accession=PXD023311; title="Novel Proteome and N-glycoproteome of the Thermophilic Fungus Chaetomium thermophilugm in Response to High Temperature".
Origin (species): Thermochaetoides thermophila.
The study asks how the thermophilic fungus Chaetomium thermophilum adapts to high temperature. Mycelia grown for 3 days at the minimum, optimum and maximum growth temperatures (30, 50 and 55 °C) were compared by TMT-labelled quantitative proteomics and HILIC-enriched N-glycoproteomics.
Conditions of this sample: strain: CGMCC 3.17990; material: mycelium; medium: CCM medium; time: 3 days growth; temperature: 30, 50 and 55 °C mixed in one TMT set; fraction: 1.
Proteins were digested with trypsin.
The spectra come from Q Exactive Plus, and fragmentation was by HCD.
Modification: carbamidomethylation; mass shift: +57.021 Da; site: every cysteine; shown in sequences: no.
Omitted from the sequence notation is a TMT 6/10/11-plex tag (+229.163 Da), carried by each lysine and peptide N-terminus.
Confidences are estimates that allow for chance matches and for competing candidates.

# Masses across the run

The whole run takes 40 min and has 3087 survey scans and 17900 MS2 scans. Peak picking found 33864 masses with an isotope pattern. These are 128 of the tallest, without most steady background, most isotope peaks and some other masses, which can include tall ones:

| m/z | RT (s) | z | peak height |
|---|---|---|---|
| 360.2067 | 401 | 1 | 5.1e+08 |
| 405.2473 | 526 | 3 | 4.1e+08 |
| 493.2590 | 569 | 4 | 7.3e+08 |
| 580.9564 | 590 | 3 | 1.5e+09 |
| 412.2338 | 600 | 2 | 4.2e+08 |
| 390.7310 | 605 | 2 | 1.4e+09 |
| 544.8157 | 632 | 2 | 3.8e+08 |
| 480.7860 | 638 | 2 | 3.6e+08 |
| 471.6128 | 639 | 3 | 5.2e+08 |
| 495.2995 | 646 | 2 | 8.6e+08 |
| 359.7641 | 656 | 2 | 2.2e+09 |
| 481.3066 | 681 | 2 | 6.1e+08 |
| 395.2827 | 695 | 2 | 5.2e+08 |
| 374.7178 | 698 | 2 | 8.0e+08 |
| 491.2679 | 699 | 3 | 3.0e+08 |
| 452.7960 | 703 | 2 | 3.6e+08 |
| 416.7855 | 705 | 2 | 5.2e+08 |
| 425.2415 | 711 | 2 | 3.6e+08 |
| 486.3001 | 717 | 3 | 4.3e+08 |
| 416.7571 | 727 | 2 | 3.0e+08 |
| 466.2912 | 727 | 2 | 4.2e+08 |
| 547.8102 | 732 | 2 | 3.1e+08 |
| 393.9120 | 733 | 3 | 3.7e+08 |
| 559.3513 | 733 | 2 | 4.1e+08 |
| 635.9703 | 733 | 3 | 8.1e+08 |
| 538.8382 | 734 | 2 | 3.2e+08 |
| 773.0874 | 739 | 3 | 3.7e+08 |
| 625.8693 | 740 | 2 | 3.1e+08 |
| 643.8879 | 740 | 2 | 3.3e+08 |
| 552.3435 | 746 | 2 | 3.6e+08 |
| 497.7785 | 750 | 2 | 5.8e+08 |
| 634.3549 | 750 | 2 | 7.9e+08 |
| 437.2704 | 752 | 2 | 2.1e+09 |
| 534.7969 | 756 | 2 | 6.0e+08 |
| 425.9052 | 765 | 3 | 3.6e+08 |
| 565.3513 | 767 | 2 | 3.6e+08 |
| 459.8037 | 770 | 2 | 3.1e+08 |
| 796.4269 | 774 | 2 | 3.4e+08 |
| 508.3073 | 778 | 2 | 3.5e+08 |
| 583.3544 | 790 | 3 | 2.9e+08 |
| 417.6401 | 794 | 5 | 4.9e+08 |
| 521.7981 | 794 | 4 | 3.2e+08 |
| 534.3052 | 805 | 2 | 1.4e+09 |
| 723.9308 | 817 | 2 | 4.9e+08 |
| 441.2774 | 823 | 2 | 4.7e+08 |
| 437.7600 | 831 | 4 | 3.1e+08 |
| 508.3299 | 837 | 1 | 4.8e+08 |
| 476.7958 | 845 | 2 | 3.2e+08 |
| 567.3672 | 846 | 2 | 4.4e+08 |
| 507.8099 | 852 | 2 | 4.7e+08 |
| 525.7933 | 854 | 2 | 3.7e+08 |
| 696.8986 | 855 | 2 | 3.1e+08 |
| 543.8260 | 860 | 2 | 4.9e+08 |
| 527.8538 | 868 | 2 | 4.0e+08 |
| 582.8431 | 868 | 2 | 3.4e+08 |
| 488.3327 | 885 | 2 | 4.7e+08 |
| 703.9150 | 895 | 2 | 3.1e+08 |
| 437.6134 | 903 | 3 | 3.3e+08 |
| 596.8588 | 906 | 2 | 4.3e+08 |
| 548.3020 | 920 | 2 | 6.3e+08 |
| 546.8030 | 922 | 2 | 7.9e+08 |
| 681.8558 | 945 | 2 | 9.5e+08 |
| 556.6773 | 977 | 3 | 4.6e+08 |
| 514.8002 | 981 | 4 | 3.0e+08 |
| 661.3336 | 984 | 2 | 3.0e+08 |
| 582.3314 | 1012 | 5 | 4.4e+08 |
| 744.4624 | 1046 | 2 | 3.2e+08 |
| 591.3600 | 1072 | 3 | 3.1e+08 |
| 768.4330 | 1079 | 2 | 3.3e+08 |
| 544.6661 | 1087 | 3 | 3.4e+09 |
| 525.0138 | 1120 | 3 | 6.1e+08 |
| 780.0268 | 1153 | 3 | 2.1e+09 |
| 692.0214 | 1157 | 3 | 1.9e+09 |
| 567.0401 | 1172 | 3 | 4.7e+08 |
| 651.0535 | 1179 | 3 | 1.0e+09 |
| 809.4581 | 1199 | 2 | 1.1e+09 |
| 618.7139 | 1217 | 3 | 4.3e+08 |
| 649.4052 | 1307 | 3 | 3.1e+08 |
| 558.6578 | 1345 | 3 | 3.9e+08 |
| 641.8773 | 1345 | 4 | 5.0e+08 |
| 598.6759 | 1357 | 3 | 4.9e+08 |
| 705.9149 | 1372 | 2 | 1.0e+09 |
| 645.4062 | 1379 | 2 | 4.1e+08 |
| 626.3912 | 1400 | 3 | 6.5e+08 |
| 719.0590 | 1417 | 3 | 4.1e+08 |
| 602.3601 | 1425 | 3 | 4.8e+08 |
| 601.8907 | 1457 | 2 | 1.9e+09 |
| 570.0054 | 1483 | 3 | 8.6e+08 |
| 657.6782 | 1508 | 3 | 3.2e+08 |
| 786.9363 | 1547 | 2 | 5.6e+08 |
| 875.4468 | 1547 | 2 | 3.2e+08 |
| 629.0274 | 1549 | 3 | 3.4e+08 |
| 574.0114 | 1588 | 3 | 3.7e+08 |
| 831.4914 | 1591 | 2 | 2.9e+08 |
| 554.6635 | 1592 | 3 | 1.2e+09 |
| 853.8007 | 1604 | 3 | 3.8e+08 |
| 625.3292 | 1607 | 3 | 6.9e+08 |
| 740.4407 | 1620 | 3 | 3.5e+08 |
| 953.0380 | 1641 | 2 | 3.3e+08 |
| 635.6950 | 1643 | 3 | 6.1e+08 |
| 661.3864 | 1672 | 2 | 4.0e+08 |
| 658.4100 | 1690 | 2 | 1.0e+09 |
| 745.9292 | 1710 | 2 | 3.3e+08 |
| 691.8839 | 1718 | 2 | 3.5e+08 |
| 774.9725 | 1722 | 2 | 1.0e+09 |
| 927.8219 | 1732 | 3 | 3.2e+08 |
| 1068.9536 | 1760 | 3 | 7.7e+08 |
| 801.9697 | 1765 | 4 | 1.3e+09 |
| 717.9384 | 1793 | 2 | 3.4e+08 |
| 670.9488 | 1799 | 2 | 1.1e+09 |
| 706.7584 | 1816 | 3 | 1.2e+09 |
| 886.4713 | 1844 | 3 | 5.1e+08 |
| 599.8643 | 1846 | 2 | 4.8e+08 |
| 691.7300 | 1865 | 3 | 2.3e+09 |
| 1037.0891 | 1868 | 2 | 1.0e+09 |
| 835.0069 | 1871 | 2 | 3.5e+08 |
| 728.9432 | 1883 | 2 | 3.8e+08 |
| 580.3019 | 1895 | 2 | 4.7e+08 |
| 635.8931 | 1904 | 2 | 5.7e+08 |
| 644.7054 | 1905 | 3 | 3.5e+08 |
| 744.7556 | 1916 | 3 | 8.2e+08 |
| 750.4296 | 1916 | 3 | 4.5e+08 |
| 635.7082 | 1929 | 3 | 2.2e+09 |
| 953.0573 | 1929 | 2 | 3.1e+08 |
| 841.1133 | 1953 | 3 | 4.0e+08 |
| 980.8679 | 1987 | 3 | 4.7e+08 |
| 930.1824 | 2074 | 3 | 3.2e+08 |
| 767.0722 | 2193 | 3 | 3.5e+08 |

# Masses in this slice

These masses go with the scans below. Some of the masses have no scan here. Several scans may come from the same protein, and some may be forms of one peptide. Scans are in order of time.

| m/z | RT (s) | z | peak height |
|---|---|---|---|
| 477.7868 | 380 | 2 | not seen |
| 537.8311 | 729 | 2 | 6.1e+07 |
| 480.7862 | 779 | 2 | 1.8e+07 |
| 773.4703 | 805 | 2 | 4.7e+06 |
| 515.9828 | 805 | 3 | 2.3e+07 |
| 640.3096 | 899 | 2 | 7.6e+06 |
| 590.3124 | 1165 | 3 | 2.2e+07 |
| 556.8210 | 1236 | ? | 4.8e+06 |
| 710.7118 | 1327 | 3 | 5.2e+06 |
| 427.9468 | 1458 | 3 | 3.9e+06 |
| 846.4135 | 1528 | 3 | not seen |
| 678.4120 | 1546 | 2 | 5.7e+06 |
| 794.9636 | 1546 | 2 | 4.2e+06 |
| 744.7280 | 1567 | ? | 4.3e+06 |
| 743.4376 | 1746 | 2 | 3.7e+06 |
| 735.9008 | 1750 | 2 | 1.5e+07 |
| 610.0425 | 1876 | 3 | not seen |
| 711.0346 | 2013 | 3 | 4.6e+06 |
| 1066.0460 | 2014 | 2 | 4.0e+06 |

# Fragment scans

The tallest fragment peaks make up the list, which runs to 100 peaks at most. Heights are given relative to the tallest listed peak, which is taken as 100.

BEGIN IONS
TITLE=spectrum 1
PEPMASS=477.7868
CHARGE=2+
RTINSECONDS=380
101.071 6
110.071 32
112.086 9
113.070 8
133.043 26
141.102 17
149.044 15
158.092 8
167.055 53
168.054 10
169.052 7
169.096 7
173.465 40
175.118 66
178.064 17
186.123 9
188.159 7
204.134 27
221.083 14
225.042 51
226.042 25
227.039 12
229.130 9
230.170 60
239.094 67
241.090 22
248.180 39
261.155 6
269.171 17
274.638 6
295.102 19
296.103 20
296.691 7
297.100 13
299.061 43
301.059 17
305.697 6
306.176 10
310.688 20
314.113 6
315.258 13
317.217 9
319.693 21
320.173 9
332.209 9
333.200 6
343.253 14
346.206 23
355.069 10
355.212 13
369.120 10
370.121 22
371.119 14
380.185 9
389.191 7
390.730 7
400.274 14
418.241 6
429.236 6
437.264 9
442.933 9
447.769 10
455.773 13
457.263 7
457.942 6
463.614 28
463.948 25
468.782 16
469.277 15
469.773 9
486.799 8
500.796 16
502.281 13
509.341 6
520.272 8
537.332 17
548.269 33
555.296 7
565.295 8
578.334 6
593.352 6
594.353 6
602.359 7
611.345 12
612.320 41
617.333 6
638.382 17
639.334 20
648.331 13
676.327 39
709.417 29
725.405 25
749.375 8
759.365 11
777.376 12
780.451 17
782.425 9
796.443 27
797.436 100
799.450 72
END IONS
Peak annotations: 175.12 is y1; 418.24 is y4; 555.30 is y5; 612.32 is y6; 343.25 is b1; 400.27 is b2; 537.33 is b3; 638.38 is b4; 319.69 is b4++; 709.42 is b5; 355.21 is b5++; 780.45 is b6; 390.73 is b6++; 158.09 is y1-NH3; 229.13 is y2-NH3; 310.69 is b4-H2O++; 346.21 is b5-H2O++; 315.26 is a1; 509.34 is a3; 468.78 is parent-H2O++; 469.28 is parent-NH3++; 110.07 is imm(H); 112.09 is imm(R-NH3); 230.17 is tag ion
Peptide: LGHTAAR
Match probability: 99%
Other candidates: none

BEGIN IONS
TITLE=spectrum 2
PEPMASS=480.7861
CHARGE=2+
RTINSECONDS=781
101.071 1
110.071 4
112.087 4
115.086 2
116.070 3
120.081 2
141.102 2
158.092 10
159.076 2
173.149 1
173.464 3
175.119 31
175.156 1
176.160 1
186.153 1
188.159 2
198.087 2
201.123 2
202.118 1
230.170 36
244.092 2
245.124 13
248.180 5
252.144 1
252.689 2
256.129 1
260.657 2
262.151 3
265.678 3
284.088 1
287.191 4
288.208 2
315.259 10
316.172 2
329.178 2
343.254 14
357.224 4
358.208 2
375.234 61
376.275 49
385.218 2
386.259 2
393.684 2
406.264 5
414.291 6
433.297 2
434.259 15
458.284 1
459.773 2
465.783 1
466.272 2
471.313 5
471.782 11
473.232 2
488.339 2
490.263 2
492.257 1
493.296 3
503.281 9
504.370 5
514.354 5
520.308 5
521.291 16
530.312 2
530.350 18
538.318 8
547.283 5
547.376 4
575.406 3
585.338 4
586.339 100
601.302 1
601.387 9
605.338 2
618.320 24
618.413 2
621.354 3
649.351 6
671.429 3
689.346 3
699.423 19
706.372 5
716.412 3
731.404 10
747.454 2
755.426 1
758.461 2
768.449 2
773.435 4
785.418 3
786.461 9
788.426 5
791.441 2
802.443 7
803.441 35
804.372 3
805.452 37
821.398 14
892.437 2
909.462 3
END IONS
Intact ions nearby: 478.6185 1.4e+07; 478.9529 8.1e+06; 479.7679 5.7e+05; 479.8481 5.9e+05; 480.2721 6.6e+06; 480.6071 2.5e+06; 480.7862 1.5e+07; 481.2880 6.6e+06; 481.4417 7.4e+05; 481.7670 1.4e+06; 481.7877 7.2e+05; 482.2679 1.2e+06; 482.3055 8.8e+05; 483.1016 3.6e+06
Peak annotations: 175.12 is y1; 262.15 is y2; 375.23 is y3; 490.26 is y4; 547.28 is y5; 618.32 is y6; 343.25 is b1; 414.29 is b2; 471.31 is b3; 586.34 is b4; 699.42 is b5; 786.46 is b6; 158.09 is y1-NH3; 245.12 is y2-NH3; 357.22 is y3-H2O; 358.21 is y3-NH3; 473.23 is y4-NH3; 768.45 is b6-H2O; 315.26 is a1; 671.43 is a5; 758.46 is a6; 471.78 is parent-H2O++; 201.12 is int. IS; 244.09 is int. AGD; 112.09 is imm(R-NH3); 230.17 is tag ion
Peptide: IAGDISR
Match probability: 99%
Other candidates: none

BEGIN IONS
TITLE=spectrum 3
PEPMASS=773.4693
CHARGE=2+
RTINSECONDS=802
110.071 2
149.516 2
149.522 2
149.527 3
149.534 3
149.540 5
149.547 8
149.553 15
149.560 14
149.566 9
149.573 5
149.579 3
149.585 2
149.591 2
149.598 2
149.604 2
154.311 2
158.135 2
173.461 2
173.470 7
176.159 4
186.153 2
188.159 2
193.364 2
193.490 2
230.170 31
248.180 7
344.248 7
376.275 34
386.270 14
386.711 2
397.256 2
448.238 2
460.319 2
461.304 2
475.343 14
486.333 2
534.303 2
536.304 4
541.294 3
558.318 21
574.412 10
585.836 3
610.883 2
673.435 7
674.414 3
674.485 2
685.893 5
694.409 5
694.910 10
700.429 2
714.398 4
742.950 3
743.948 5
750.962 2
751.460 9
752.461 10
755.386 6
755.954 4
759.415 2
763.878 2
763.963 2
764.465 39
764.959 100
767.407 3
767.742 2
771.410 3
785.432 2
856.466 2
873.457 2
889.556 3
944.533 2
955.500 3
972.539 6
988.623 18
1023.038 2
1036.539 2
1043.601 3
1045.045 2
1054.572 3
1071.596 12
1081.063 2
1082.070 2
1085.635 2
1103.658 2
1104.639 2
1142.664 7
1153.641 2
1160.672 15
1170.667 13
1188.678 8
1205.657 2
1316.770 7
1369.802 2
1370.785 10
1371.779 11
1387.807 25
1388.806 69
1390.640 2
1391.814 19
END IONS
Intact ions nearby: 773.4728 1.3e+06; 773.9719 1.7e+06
Peak annotations: 376.28 is y1; 475.34 is y2; 574.41 is y3; 889.56 is y6; 988.62 is y7; 1103.66 is y8; 1160.67 is y9; 386.27 is b1; 558.32 is b3; 386.71 is b5++; 873.46 is b6; 972.54 is b7; 1071.60 is b8; 536.30 is b8++; 1170.67 is b9; 585.84 is b9++; 1085.64 is y8-H2O; 1142.66 is y9-H2O; 541.29 is b3-NH3; 755.39 is b5-NH3; 955.50 is b7-NH3; 1054.57 is b8-NH3; 1153.64 is b9-NH3; 944.53 is a7; 1043.60 is a8; 764.47 is parent-H2O++; 764.96 is parent-NH3++; 230.17 is tag ion
Peptide: RGDVDTVVVK
Match probability: 99%
Other candidates: none

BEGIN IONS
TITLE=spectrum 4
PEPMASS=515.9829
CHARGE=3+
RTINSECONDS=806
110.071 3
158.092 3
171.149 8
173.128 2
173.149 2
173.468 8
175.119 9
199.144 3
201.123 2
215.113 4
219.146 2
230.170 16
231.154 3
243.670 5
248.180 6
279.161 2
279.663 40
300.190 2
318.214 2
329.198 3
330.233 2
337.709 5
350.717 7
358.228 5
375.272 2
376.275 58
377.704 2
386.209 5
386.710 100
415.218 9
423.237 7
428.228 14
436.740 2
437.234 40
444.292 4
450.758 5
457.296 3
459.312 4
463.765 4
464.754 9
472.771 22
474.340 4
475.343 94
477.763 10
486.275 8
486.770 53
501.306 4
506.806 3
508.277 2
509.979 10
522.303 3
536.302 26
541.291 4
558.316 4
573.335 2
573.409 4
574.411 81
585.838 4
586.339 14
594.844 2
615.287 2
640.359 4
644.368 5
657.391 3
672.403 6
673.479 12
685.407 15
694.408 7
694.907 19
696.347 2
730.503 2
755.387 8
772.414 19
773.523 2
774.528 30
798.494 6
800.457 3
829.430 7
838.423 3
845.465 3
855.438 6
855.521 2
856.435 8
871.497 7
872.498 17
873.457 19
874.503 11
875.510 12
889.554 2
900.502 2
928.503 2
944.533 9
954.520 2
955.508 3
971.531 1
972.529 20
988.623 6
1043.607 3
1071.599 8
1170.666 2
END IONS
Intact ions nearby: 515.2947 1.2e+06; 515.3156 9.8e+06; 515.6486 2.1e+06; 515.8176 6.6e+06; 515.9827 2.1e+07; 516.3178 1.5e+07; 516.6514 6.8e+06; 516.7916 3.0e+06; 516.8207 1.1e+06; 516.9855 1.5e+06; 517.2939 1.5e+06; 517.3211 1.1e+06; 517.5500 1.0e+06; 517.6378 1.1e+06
Same neutral mass as scan 3, at another charge and at about the same time. Recurring here: that scan's b8++, b9, b9++, y1, y2, y3, y6 and y7.
Peak annotations: 376.28 is y1; 475.34 is y2; 574.41 is y3; 673.48 is y4; 774.53 is y5; 889.55 is y6; 988.62 is y7; 558.32 is b3; 279.66 is b3++; 657.39 is b4; 329.20 is b4++; 772.41 is b5; 386.71 is b5++; 873.46 is b6; 437.23 is b6++; 972.53 is b7; 486.77 is b7++; 1071.60 is b8; 536.30 is b8++; 1170.67 is b9; 585.84 is b9++; 541.29 is b3-NH3; 640.36 is b4-NH3; 755.39 is b5-NH3; 377.70 is b5-H2O++; 856.44 is b6-NH3; 428.23 is b6-H2O++; 954.52 is b7-H2O; 955.51 is b7-NH3; 477.76 is b7-H2O++; 845.47 is a6; 944.53 is a7; 1043.61 is a8; 509.98 is parent-H2O+++; 171.15 is int. VV-CO; 173.13 is int. TV-CO; 199.14 is int. VV; 201.12 is int. TV; 300.19 is int. TVV; 415.22 is int. VDTV; 230.17 is tag ion
Peptide: RGDVDTVVVK
Match probability: 99%
Other candidates: none
Further peaks fit a co-eluting peptide: QVEVIGR (2+, m/z 515.32): 175.12 is y1; 444.29 is y4; 457.30 is b2; 573.34 is y5; 586.34 is b3; 672.40 is y6; 685.41 is b4; 798.49 is b5

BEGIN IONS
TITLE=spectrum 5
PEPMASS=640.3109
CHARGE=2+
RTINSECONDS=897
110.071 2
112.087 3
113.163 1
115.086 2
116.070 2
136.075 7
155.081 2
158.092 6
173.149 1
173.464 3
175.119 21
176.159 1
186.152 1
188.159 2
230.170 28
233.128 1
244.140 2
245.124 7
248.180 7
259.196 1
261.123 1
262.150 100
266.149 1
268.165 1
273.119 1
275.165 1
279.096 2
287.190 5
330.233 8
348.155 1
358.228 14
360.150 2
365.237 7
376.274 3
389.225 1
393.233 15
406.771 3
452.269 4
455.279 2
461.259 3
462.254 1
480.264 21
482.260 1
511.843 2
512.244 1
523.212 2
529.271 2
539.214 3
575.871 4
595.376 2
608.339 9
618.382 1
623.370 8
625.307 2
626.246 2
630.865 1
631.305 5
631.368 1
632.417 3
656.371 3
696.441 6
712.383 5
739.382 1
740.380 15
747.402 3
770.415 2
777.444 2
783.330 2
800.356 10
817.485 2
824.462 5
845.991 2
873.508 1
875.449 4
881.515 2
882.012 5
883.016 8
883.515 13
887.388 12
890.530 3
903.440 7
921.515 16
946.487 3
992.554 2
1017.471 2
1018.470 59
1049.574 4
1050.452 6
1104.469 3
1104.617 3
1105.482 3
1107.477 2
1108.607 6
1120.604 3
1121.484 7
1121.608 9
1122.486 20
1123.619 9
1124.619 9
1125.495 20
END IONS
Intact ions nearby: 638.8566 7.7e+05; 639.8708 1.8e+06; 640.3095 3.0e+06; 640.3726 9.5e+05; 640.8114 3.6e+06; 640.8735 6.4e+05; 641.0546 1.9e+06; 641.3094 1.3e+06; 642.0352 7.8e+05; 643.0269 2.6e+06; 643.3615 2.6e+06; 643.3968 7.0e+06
Peak annotations: 175.12 is y1; 262.15 is y2; 800.36 is y6; 887.39 is y7; 393.23 is b1; 480.26 is b2; 740.38 is b4; 903.44 is b5; 1018.47 is b6; 158.09 is y1-NH3; 244.14 is y2-H2O; 245.12 is y2-NH3; 360.15 is y3-NH3; 523.21 is y4-NH3; 783.33 is y6-NH3; 462.25 is b2-H2O; 365.24 is a1; 452.27 is a2; 712.38 is a4; 875.45 is a5; 631.31 is parent-H2O++; 233.13 is int. PY-CO; 261.12 is int. PY; 279.10 is int. YD; 348.16 is int. SPY; 539.21 is int. PYYD; 626.25 is int. PYYDS; 112.09 is imm(R-NH3); 136.08 is imm(Y); 230.17 is tag ion
Peptide: YSPYYDSR
Match probability: 99%
Other candidates: none
Further peaks fit a co-eluting peptide: GAPPAPGLVDR (2+, m/z 639.87): 358.23 is b2; 455.28 is b3; 623.37 is b5; 656.37 is y6; 777.44 is b7; 824.46 is y8; 890.53 is b8; 921.52 is y9; 992.55 is y10; 1104.62 is b10

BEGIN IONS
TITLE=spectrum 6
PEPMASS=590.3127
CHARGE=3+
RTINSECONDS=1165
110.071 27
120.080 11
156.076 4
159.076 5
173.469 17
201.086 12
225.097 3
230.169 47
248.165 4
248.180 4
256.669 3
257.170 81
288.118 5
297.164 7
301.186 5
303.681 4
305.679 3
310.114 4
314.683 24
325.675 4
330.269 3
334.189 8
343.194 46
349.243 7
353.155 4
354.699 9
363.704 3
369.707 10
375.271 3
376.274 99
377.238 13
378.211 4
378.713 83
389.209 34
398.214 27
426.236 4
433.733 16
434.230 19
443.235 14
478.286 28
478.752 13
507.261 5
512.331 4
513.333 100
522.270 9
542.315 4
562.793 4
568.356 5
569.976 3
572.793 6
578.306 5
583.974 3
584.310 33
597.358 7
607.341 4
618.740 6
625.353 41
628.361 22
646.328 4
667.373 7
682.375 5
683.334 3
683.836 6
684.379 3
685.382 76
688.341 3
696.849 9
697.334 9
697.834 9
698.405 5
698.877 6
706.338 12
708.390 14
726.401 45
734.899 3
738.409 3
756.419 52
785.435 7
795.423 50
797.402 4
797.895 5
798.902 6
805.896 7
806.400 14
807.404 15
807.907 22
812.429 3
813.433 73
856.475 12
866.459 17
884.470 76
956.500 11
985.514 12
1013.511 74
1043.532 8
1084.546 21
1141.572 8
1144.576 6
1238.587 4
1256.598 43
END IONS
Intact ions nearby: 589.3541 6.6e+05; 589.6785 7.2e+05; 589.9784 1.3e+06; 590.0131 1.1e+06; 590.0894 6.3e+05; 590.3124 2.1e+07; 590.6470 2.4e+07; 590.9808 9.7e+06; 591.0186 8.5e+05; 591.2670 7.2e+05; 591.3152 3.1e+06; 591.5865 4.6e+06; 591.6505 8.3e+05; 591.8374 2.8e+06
Peak annotations: 376.27 is y1; 513.33 is y2; 257.17 is y2++; 628.36 is y3; 314.68 is y3++; 685.38 is y4; 343.19 is y4++; 756.42 is y5; 378.71 is y5++; 443.24 is y6++; 956.50 is y7; 478.75 is y7++; 1043.53 is y8; 522.27 is y8++; 1144.58 is y9; 572.79 is y9++; 646.33 is y10++; 696.85 is y11++; 377.24 is b1; 478.29 is b2; 625.35 is b3; 726.40 is b4; 813.43 is b5; 884.47 is b6; 1013.51 is b7; 1084.55 is b8; 1141.57 is b9; 1256.60 is b10; 697.33 is b11++; 305.68 is y3-H2O++; 667.37 is y4-H2O; 334.19 is y4-H2O++; 738.41 is y5-H2O; 369.71 is y5-H2O++; 434.23 is y6-H2O++; 607.34 is b3-H2O; 708.39 is b4-H2O; 795.42 is b5-H2O; 866.46 is b6-H2O; 1238.59 is b10-H2O; 349.24 is a1; 597.36 is a3; 698.41 is a4; 785.44 is a5; 856.48 is a6; 985.51 is a7; 584.31 is parent-H2O+++; 159.08 is int. SA; 201.09 is int. AE; 288.12 is int. SAE; 310.11 is int. GDH; 110.07 is imm(H); 120.08 is imm(F); 230.17 is tag ion; 697.83 is b11++ 13C
Peptide: FTFTSAEAGDHK
Match probability: 99%
Other candidates: none

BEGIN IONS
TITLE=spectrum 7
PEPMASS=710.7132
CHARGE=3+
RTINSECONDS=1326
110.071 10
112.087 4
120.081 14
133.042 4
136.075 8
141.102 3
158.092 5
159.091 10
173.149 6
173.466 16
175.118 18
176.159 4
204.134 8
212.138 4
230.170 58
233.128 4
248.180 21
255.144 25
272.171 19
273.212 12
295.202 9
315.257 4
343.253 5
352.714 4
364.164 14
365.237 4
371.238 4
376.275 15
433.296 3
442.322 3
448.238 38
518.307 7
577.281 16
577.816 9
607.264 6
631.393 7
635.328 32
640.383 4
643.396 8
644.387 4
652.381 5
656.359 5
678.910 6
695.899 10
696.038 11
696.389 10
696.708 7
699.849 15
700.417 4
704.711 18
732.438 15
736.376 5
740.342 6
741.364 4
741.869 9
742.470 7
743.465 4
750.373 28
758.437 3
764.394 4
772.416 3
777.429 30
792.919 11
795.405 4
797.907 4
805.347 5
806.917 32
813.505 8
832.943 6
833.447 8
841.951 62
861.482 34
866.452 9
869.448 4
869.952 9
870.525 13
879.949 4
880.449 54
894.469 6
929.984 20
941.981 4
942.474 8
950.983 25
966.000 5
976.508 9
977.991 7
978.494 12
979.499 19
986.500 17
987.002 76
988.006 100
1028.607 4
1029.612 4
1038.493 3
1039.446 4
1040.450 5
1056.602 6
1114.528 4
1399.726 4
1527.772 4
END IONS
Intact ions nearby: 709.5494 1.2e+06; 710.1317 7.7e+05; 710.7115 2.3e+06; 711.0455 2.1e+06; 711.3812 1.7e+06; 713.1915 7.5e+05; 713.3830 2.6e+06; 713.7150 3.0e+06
Peak annotations: 175.12 is y1; 272.17 is y2; 371.24 is y3; 518.31 is y4; 631.39 is y5; 732.44 is y6; 861.48 is y7; 976.51 is y8; 695.90 is y10++; 777.43 is y11++; 841.95 is y12++; 448.24 is b1; 577.28 is b2; 740.34 is b3; 577.82 is b5++; 635.33 is b6++; 699.85 is b7++; 750.37 is b8++; 806.92 is b9++; 880.45 is b10++; 929.98 is b11++; 158.09 is y1-NH3; 255.14 is y2-NH3; 832.94 is y12-H2O++; 741.36 is b8-H2O++; 797.91 is b9-H2O++; 704.71 is parent-H2O+++; 112.09 is imm(R-NH3); 120.08 is imm(F); 136.08 is imm(Y); 159.09 is imm(W); 230.17 is tag ion; 833.45 is y12-H2O++ 13C
Peptide: W(diox)EYGKDETIFVPR
Match probability: 90%
Other candidates: none

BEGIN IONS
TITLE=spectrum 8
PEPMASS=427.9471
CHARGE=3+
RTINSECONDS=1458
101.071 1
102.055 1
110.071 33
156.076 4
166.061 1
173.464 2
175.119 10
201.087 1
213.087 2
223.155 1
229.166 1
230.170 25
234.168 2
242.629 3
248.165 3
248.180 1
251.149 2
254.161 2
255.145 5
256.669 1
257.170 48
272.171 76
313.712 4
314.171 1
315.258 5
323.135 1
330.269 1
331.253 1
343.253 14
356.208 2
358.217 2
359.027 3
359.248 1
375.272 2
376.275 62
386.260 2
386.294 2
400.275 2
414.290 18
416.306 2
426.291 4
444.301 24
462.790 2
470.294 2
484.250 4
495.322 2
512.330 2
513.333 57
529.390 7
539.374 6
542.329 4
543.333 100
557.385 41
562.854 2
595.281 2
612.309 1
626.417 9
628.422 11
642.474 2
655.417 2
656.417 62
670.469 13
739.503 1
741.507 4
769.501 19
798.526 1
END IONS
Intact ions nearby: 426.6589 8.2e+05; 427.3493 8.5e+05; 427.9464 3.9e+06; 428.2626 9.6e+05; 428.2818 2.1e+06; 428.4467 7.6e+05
Peak annotations: 376.28 is y1; 513.33 is y2; 257.17 is y2++; 626.42 is y3; 313.71 is y3++; 739.50 is y4; 470.29 is y6++; 343.25 is b1; 414.29 is b2; 543.33 is b3; 656.42 is b4; 769.50 is b5; 359.25 is y1-NH3; 495.32 is y2-H2O; 315.26 is a1; 386.29 is a2; 628.42 is a4; 741.51 is a5; 201.09 is int. AE; 223.16 is int. LH-CO; 251.15 is int. LH; 314.17 is int. AEL; 102.06 is imm(E); 110.07 is imm(H); 230.17 is tag ion
Peptide: LAELLHK
Match probability: 99%
Other candidates: none

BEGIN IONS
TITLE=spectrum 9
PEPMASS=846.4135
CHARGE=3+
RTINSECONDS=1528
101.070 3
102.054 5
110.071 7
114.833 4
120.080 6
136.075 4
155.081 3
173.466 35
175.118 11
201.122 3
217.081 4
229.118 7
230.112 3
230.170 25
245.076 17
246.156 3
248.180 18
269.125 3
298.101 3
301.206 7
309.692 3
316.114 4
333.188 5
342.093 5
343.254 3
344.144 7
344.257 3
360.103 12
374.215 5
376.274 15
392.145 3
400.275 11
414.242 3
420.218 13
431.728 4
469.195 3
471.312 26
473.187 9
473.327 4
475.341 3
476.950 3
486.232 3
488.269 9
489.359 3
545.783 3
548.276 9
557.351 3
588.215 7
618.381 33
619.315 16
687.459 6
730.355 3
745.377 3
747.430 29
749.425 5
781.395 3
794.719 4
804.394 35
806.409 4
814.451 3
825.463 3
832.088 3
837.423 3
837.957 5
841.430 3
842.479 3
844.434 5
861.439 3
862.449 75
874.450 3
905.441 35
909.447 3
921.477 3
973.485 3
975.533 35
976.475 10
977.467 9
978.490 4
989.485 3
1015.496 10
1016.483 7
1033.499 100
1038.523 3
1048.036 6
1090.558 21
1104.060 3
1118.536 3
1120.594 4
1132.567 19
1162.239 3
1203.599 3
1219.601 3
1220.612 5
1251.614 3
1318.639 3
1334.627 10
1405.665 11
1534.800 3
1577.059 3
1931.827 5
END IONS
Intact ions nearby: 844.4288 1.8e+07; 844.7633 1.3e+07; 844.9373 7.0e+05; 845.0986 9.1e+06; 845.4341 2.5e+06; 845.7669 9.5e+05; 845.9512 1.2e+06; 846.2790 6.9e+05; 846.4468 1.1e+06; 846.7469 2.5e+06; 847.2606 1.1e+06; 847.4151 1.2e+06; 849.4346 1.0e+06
Peak annotations: 175.12 is y1; 246.16 is y2; 333.19 is y3; 420.22 is y4; 548.28 is y5; 619.32 is y6; 804.39 is y8; 905.44 is y9; 976.48 is y10; 1033.50 is y11; 1132.57 is y12; 1203.60 is y13; 1318.64 is y14; 301.21 is b1; 400.28 is b2; 471.31 is b3; 618.38 is b4; 862.45 is b6; 975.53 is b7; 1090.56 is b8; 1219.60 is b9; 1334.63 is b10; 1405.67 is b11; 1015.50 is y11-H2O; 844.43 is b6-H2O; 201.12 is int. DL-CO; 217.08 is int. ED-CO; 229.12 is int. DL; 230.11 is int. GAT; 245.08 is int. ED; 298.10 is int. EDA-H2O; 316.11 is int. EDA; 342.09 is int. DED-H2O; 344.14 is int. DLD; 360.10 is int. DED; 392.15 is int. FED; 473.19 is int. EDLD; 101.07 is imm(Q); 102.05 is imm(E); 120.08 is imm(F); 230.17 is tag ion
Peptide: AVAFEDLDEDAVGATGQAQSSAR
Match probability: 99%
Other candidates: none

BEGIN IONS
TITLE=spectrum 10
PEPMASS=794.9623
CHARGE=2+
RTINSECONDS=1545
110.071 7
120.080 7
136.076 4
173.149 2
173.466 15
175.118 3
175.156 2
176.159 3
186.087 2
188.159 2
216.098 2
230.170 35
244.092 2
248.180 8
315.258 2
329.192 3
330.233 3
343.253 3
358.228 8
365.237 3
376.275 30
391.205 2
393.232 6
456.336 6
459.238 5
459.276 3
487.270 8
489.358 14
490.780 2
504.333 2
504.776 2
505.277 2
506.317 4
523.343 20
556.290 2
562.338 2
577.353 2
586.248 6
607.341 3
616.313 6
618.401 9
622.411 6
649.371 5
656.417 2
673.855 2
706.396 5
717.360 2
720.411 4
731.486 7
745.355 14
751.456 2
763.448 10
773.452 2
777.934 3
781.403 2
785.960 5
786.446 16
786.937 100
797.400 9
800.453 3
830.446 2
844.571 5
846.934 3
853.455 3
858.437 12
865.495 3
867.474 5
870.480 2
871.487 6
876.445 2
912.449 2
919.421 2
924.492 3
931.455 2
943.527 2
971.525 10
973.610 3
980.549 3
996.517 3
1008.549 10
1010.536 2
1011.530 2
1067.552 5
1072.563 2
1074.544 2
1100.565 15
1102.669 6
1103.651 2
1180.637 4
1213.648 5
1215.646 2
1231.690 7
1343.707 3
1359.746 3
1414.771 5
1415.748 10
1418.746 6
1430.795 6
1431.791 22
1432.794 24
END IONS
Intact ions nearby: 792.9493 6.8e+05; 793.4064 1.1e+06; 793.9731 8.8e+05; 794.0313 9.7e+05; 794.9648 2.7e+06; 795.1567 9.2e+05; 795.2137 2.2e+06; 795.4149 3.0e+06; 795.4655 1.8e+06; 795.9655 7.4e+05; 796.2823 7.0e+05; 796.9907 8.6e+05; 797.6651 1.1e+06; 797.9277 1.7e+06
Peak annotations: 376.28 is y1; 489.36 is y2; 618.40 is y3; 731.49 is y4; 844.57 is y5; 973.61 is y6; 1231.69 is y8; 358.23 is b1; 487.27 is b2; 616.31 is b3; 745.36 is b4; 858.44 is b5; 971.53 is b6; 1100.57 is b7; 1213.65 is b8; 607.34 is y8-H2O++; 330.23 is a1; 459.28 is a2; 717.36 is a4; 830.45 is a5; 943.53 is a6; 1072.56 is a7; 785.96 is parent-H2O++; 786.45 is parent-NH3++; 230.17 is tag ion
Peptide: QEEELLELK
Match probability: 99%
Other candidates: none

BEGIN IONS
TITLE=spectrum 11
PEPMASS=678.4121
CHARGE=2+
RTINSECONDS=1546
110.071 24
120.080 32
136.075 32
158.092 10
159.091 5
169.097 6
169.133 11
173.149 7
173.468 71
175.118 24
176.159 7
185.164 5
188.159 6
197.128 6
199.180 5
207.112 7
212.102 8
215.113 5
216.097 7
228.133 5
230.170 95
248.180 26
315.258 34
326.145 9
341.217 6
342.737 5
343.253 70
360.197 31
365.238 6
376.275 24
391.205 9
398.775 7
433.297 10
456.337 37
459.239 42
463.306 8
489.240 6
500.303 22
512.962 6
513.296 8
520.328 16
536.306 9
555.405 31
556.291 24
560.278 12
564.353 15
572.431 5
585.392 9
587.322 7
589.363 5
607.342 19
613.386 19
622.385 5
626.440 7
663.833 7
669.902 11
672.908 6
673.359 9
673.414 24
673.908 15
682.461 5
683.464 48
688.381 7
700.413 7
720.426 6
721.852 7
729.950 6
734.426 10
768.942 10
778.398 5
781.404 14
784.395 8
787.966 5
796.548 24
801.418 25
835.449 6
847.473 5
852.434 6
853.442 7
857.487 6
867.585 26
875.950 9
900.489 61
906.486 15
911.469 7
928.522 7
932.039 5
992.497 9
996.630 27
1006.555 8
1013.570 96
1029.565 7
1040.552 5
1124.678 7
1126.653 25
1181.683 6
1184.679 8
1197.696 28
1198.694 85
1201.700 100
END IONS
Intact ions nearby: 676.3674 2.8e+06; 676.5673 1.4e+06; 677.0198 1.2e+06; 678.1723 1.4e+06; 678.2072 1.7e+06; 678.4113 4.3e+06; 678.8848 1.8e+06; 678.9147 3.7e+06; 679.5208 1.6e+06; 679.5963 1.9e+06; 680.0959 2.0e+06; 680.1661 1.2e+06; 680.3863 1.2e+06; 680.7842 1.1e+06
Peak annotations: 175.12 is y1; 360.20 is y3; 489.24 is y4; 560.28 is y5; 673.36 is y6; 801.42 is y7; 900.49 is y8; 1013.57 is y9; 343.25 is b1; 456.34 is b2; 555.41 is b3; 683.46 is b4; 796.55 is b5; 867.59 is b6; 996.63 is b7; 1124.68 is b8; 158.09 is y1-NH3; 215.11 is y2-NH3; 784.40 is y7-NH3; 315.26 is a1; 669.90 is parent-NH3++; 341.22 is int. IVQ; 230.17 is tag ion
Peptide: IIVQLAEQGR
Match probability: 99%
Other candidates: none

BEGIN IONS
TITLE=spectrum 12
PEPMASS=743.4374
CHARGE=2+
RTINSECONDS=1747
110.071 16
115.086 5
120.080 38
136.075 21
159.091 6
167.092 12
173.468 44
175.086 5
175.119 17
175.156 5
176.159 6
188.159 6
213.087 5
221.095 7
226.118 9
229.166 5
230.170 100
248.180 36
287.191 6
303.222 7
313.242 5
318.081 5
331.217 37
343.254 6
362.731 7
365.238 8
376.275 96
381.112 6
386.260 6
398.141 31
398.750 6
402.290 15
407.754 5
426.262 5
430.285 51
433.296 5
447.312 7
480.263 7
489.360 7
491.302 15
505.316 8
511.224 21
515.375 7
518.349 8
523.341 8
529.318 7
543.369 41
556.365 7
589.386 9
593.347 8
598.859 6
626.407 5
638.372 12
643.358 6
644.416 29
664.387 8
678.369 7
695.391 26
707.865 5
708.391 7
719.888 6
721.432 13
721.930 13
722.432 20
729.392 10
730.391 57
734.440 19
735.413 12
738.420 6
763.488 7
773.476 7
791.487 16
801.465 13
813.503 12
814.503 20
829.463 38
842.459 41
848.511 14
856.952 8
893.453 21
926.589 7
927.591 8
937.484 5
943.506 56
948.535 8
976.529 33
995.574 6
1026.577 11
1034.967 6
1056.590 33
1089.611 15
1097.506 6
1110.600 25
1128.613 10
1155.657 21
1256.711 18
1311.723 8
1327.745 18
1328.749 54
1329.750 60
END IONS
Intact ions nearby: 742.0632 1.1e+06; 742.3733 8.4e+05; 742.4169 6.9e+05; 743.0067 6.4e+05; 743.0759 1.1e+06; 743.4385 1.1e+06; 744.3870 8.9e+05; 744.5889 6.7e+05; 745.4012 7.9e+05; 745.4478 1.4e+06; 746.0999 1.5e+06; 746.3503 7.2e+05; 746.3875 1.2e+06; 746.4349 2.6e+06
Peak annotations: 376.28 is y1; 491.30 is y2; 638.37 is y3; 695.39 is y4; 842.46 is y5; 943.51 is y6; 1056.59 is y7; 1155.66 is y8; 331.22 is b1; 430.29 is b2; 543.37 is b3; 644.42 is b4; 791.49 is b5; 848.51 is b6; 995.57 is b7; 1110.60 is b8; 678.37 is y4-NH3; 626.41 is b4-H2O; 773.48 is b5-H2O; 303.22 is a1; 402.29 is a2; 515.38 is a3; 763.49 is a5; 120.08 is imm(F); 230.17 is tag ion
Peptide: TVITFGFDK
Match probability: 99%
Other candidates: none

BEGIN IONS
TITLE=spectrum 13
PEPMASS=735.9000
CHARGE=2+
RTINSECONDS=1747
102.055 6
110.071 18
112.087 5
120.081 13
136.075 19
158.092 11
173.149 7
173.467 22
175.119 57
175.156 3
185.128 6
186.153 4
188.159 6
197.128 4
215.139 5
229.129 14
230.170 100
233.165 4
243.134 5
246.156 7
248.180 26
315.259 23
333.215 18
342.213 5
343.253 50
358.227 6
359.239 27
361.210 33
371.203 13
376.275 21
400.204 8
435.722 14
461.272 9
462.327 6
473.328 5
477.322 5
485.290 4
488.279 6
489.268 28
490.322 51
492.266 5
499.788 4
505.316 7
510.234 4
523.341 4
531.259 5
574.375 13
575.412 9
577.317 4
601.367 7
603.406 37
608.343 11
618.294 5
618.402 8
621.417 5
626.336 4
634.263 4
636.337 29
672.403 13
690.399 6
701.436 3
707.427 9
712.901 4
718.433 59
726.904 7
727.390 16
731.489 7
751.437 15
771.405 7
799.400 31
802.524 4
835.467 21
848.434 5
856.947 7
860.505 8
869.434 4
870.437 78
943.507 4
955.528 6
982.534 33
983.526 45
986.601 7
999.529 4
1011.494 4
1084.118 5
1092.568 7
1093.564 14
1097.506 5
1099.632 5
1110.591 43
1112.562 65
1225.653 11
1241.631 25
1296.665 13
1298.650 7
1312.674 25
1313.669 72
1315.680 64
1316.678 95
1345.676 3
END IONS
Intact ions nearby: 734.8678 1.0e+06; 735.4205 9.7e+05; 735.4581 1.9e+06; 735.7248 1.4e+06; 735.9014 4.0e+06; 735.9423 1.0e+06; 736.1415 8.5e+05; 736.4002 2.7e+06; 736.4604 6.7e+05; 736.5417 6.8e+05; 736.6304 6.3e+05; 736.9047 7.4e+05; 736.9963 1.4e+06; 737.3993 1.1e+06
Peak annotations: 175.12 is y1; 246.16 is y2; 359.24 is y3; 488.28 is y4; 601.37 is y5; 672.40 is y6; 835.47 is y7; 982.53 is y8; 1110.59 is y9; 361.21 is b1; 489.27 is b2; 636.34 is b3; 799.40 is b4; 870.44 is b5; 983.53 is b6; 1112.56 is b7; 1225.65 is b8; 158.09 is y1-NH3; 229.13 is y2-NH3; 342.21 is y3-NH3; 1093.56 is y9-NH3; 333.22 is a1; 461.27 is a2; 608.34 is a3; 771.41 is a4; 955.53 is a6; 727.39 is parent-NH3++; 185.13 is int. AI; 215.14 is int. IE-CO; 243.13 is int. IE; 510.23 is int. QFYA; 102.06 is imm(E); 112.09 is imm(R-NH3); 120.08 is imm(F); 136.08 is imm(Y); 230.17 is tag ion
Peptide: MQFYAIEIAR
Match probability: 99%
Other candidates: none

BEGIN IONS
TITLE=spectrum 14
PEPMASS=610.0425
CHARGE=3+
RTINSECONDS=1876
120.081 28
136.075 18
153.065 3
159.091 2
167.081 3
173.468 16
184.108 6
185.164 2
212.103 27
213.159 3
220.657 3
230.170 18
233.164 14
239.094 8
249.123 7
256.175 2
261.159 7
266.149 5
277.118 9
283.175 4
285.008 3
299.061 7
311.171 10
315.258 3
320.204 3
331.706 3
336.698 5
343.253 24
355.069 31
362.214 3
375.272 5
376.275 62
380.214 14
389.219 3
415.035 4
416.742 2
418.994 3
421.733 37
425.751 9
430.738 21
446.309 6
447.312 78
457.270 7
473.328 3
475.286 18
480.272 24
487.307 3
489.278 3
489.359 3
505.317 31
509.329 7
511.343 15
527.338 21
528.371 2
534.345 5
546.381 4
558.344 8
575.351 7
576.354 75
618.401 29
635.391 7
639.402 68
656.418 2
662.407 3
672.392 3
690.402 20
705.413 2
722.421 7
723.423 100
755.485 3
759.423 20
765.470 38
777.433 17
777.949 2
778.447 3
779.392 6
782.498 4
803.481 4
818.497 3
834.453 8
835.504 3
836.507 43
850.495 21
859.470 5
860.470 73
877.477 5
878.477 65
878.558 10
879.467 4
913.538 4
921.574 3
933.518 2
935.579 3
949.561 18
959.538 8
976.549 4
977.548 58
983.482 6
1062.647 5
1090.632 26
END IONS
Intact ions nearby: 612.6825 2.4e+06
Peak annotations: 376.28 is y1; 505.32 is y2; 618.40 is y3; 765.47 is y4; 878.56 is y5; 343.25 is b1; 511.34 is b3; 639.40 is b4; 850.50 is b6; 949.56 is b7; 1062.65 is b8; 487.31 is y2-H2O; 315.26 is a1; 921.57 is a7; 311.17 is int. PNV; 120.08 is imm(F); 230.17 is tag ion
Peptide: LPAQPNVLFLEK at M+1
Match probability: 99%
Other candidates: none

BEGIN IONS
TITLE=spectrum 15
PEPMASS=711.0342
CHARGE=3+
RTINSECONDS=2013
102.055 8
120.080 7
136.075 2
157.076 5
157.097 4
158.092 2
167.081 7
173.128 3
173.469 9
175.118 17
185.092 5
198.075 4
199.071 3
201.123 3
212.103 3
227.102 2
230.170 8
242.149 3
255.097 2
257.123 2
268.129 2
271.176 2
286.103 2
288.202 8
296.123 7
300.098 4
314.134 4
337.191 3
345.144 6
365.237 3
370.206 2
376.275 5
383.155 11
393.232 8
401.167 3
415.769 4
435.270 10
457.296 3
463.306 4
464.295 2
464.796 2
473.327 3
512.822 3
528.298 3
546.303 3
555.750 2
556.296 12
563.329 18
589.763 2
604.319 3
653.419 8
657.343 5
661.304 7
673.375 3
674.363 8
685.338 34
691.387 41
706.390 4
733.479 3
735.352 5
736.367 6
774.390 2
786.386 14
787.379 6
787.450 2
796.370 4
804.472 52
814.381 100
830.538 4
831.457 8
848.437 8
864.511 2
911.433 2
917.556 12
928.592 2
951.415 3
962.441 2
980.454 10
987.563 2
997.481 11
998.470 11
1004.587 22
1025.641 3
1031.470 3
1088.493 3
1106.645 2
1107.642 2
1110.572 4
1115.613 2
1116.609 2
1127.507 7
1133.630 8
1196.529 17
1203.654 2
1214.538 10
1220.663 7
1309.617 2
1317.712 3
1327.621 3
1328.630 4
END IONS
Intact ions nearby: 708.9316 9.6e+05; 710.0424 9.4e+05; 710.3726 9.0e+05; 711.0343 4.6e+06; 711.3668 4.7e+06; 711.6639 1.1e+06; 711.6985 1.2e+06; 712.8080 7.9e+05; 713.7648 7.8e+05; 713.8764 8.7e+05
Peak annotations: 175.12 is y1; 288.20 is y2; 435.27 is y3; 563.33 is y4; 691.39 is y5; 804.47 is y6; 917.56 is y7; 1004.59 is y8; 1133.63 is y9; 1220.66 is y10; 1317.71 is y11; 393.23 is b1; 556.30 is b2; 685.34 is b3; 814.38 is b4; 911.43 is b5; 998.47 is b6; 1127.51 is b7; 1214.54 is b8; 1327.62 is b9; 158.09 is y1-NH3; 271.18 is y2-NH3; 546.30 is y4-NH3; 674.36 is y5-NH3; 787.45 is y6-NH3; 987.56 is y8-NH3; 1115.61 is y9-H2O; 1116.61 is y9-NH3; 796.37 is b4-H2O; 980.45 is b6-H2O; 1196.53 is b8-H2O; 1309.62 is b9-H2O; 365.24 is a1; 528.30 is a2; 657.34 is a3; 786.39 is a4; 157.10 is int. PS-CO; 167.08 is int. PS-H2O; 173.13 is int. SL-CO; 185.09 is int. PS; 201.12 is int. SL; 227.10 is int. EP; 242.15 is int. LQ; 257.12 is int. QQ; 296.12 is int. EPS-H2O; 314.13 is int. EPS; 370.21 is int. LQQ; 401.17 is int. PSES; 102.06 is imm(E); 120.08 is imm(F); 136.08 is imm(Y); 230.17 is tag ion; 1328.63 is b9 13C
Peptide: YYEEPSESLLQQFIR
Match probability: 99%
Other candidates: none
Further peaks fit a co-eluting peptide: NLPVPNLEPPPPLKF (3+, m/z 710.76): 457.30 is b2; 653.42 is b4; 733.48 is y4; 830.54 is y5; 864.51 is b6; 1106.65 is b8

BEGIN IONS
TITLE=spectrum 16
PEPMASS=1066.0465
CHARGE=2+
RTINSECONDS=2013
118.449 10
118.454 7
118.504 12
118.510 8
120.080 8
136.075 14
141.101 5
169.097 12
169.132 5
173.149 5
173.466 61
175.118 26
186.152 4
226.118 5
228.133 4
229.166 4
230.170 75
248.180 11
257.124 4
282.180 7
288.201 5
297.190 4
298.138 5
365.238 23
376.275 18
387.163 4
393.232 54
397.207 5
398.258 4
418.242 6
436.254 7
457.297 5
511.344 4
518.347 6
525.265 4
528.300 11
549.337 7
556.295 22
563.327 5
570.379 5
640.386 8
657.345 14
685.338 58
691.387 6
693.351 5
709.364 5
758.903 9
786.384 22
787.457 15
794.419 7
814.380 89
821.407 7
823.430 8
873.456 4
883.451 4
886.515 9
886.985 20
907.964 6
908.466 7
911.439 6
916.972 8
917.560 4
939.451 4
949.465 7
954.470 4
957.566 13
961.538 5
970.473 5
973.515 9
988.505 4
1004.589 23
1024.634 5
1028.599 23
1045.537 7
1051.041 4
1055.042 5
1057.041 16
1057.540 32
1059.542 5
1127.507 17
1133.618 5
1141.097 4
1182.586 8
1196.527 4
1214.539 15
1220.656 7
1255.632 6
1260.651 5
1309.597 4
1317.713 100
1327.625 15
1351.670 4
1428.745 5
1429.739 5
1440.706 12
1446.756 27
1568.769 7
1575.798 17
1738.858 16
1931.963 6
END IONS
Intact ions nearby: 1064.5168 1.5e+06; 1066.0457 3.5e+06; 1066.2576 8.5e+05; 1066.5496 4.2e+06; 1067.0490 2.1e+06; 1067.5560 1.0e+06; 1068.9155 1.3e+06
Same neutral mass as scan 15, at another charge and at about the same time. The peaks in common include that scan's y2, y4, y5, y7, y8, y9, y10 and y11.
Peak annotations: 175.12 is y1; 288.20 is y2; 563.33 is y4; 691.39 is y5; 917.56 is y7; 1004.59 is y8; 1133.62 is y9; 1220.66 is y10; 1317.71 is y11; 1446.76 is y12; 1575.80 is y13; 1738.86 is y14; 393.23 is b1; 556.30 is b2; 685.34 is b3; 814.38 is b4; 911.44 is b5; 1127.51 is b7; 1214.54 is b8; 1327.63 is b9; 1440.71 is b10; 1568.77 is b11; 418.24 is y3-NH3; 1428.75 is y12-H2O; 1429.74 is y12-NH3; 1196.53 is b8-H2O; 365.24 is a1; 528.30 is a2; 657.35 is a3; 786.38 is a4; 1057.04 is parent-H2O++; 1057.54 is parent-NH3++; 257.12 is int. QQ; 120.08 is imm(F); 136.08 is imm(Y); 230.17 is tag ion
Peptide: YYEEPSESLLQQFIR
Match probability: 99%
Other candidates: none

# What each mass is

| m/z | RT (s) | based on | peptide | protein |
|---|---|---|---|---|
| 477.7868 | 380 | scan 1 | LGHTAAR | Hedgehog receptor-like protein (G0SAS3) |
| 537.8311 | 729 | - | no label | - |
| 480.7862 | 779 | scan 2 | IAGDISR | Hedgehog receptor-like protein (G0SAS3) |
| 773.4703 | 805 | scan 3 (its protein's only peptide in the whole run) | RGDVDTVVVK | Uncharacterized protein (G0S347) (rests on one peptide) |
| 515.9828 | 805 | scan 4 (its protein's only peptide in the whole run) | RGDVDTVVVK | Uncharacterized protein (G0S347) (rests on one peptide) |
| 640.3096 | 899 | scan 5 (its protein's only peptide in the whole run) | YSPYYDSR | Peroxin-7 (G0S5I6) (rests on one peptide) |
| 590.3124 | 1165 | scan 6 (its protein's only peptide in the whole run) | FTFTSAEAGDHK | GOLD domain-containing protein (G0S9A5) (rests on one peptide) |
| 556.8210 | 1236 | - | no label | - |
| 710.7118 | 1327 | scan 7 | W(diox)EYGKDETIFVPR | Protein PBDC1 homolog (G0S2Q9) |
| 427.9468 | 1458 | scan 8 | LAELLHK | Dynein heavy chain, cytoplasmic (G0S3U5) |
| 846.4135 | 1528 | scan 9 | AVAFEDLDEDAVGATGQAQSSAR | Dynein heavy chain, cytoplasmic (G0S3U5) |
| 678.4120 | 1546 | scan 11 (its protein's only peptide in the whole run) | IIVQLAEQGR | Nudix hydrolase domain-containing protein (G0SCC3) (rests on one peptide) |
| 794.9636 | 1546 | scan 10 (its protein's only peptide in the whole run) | QEEELLELK | Putative FAD binding protein (G0SAS8) (rests on one peptide) |
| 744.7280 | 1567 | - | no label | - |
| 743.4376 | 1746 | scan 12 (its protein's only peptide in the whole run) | TVITFGFDK | Secreted protein (G0S0Q1) (rests on one peptide) |
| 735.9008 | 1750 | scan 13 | MQFYAIEIAR | Protein PBDC1 homolog (G0S2Q9) |
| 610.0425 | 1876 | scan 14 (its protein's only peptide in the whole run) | LPAQPNVLFLEK at M+1 | L-ornithine N(5)-monooxygenase [NAD(P)H] (G0S8B7) (rests on one peptide) |
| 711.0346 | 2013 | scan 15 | YYEEPSESLLQQFIR | Hedgehog receptor-like protein (G0SAS3) |
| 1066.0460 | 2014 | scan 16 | YYEEPSESLLQQFIR | Hedgehog receptor-like protein (G0SAS3) |

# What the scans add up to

- Scans 1, 2, 15 and 16: 3 peptides of Hedgehog receptor-like protein (CTHT_0043300, G0SAS3, Chaetomium thermophilum). These scans cover residues 355-361, 814-828 and 1057-1063 of its 1313 residues.
- Scans 7 and 13: 2 peptides of Protein PBDC1 homolog (CTHT_0018130, G0S2Q9, Chaetomium thermophilum). These scans cover residues 113-135 of its 161 residues.
- Scans 8 and 9: 2 peptides of Dynein heavy chain, cytoplasmic (CTHT_0038920, G0S3U5, Chaetomium thermophilum). These scans cover residues 1694-1700 and 2460-2482 of its 4413 residues.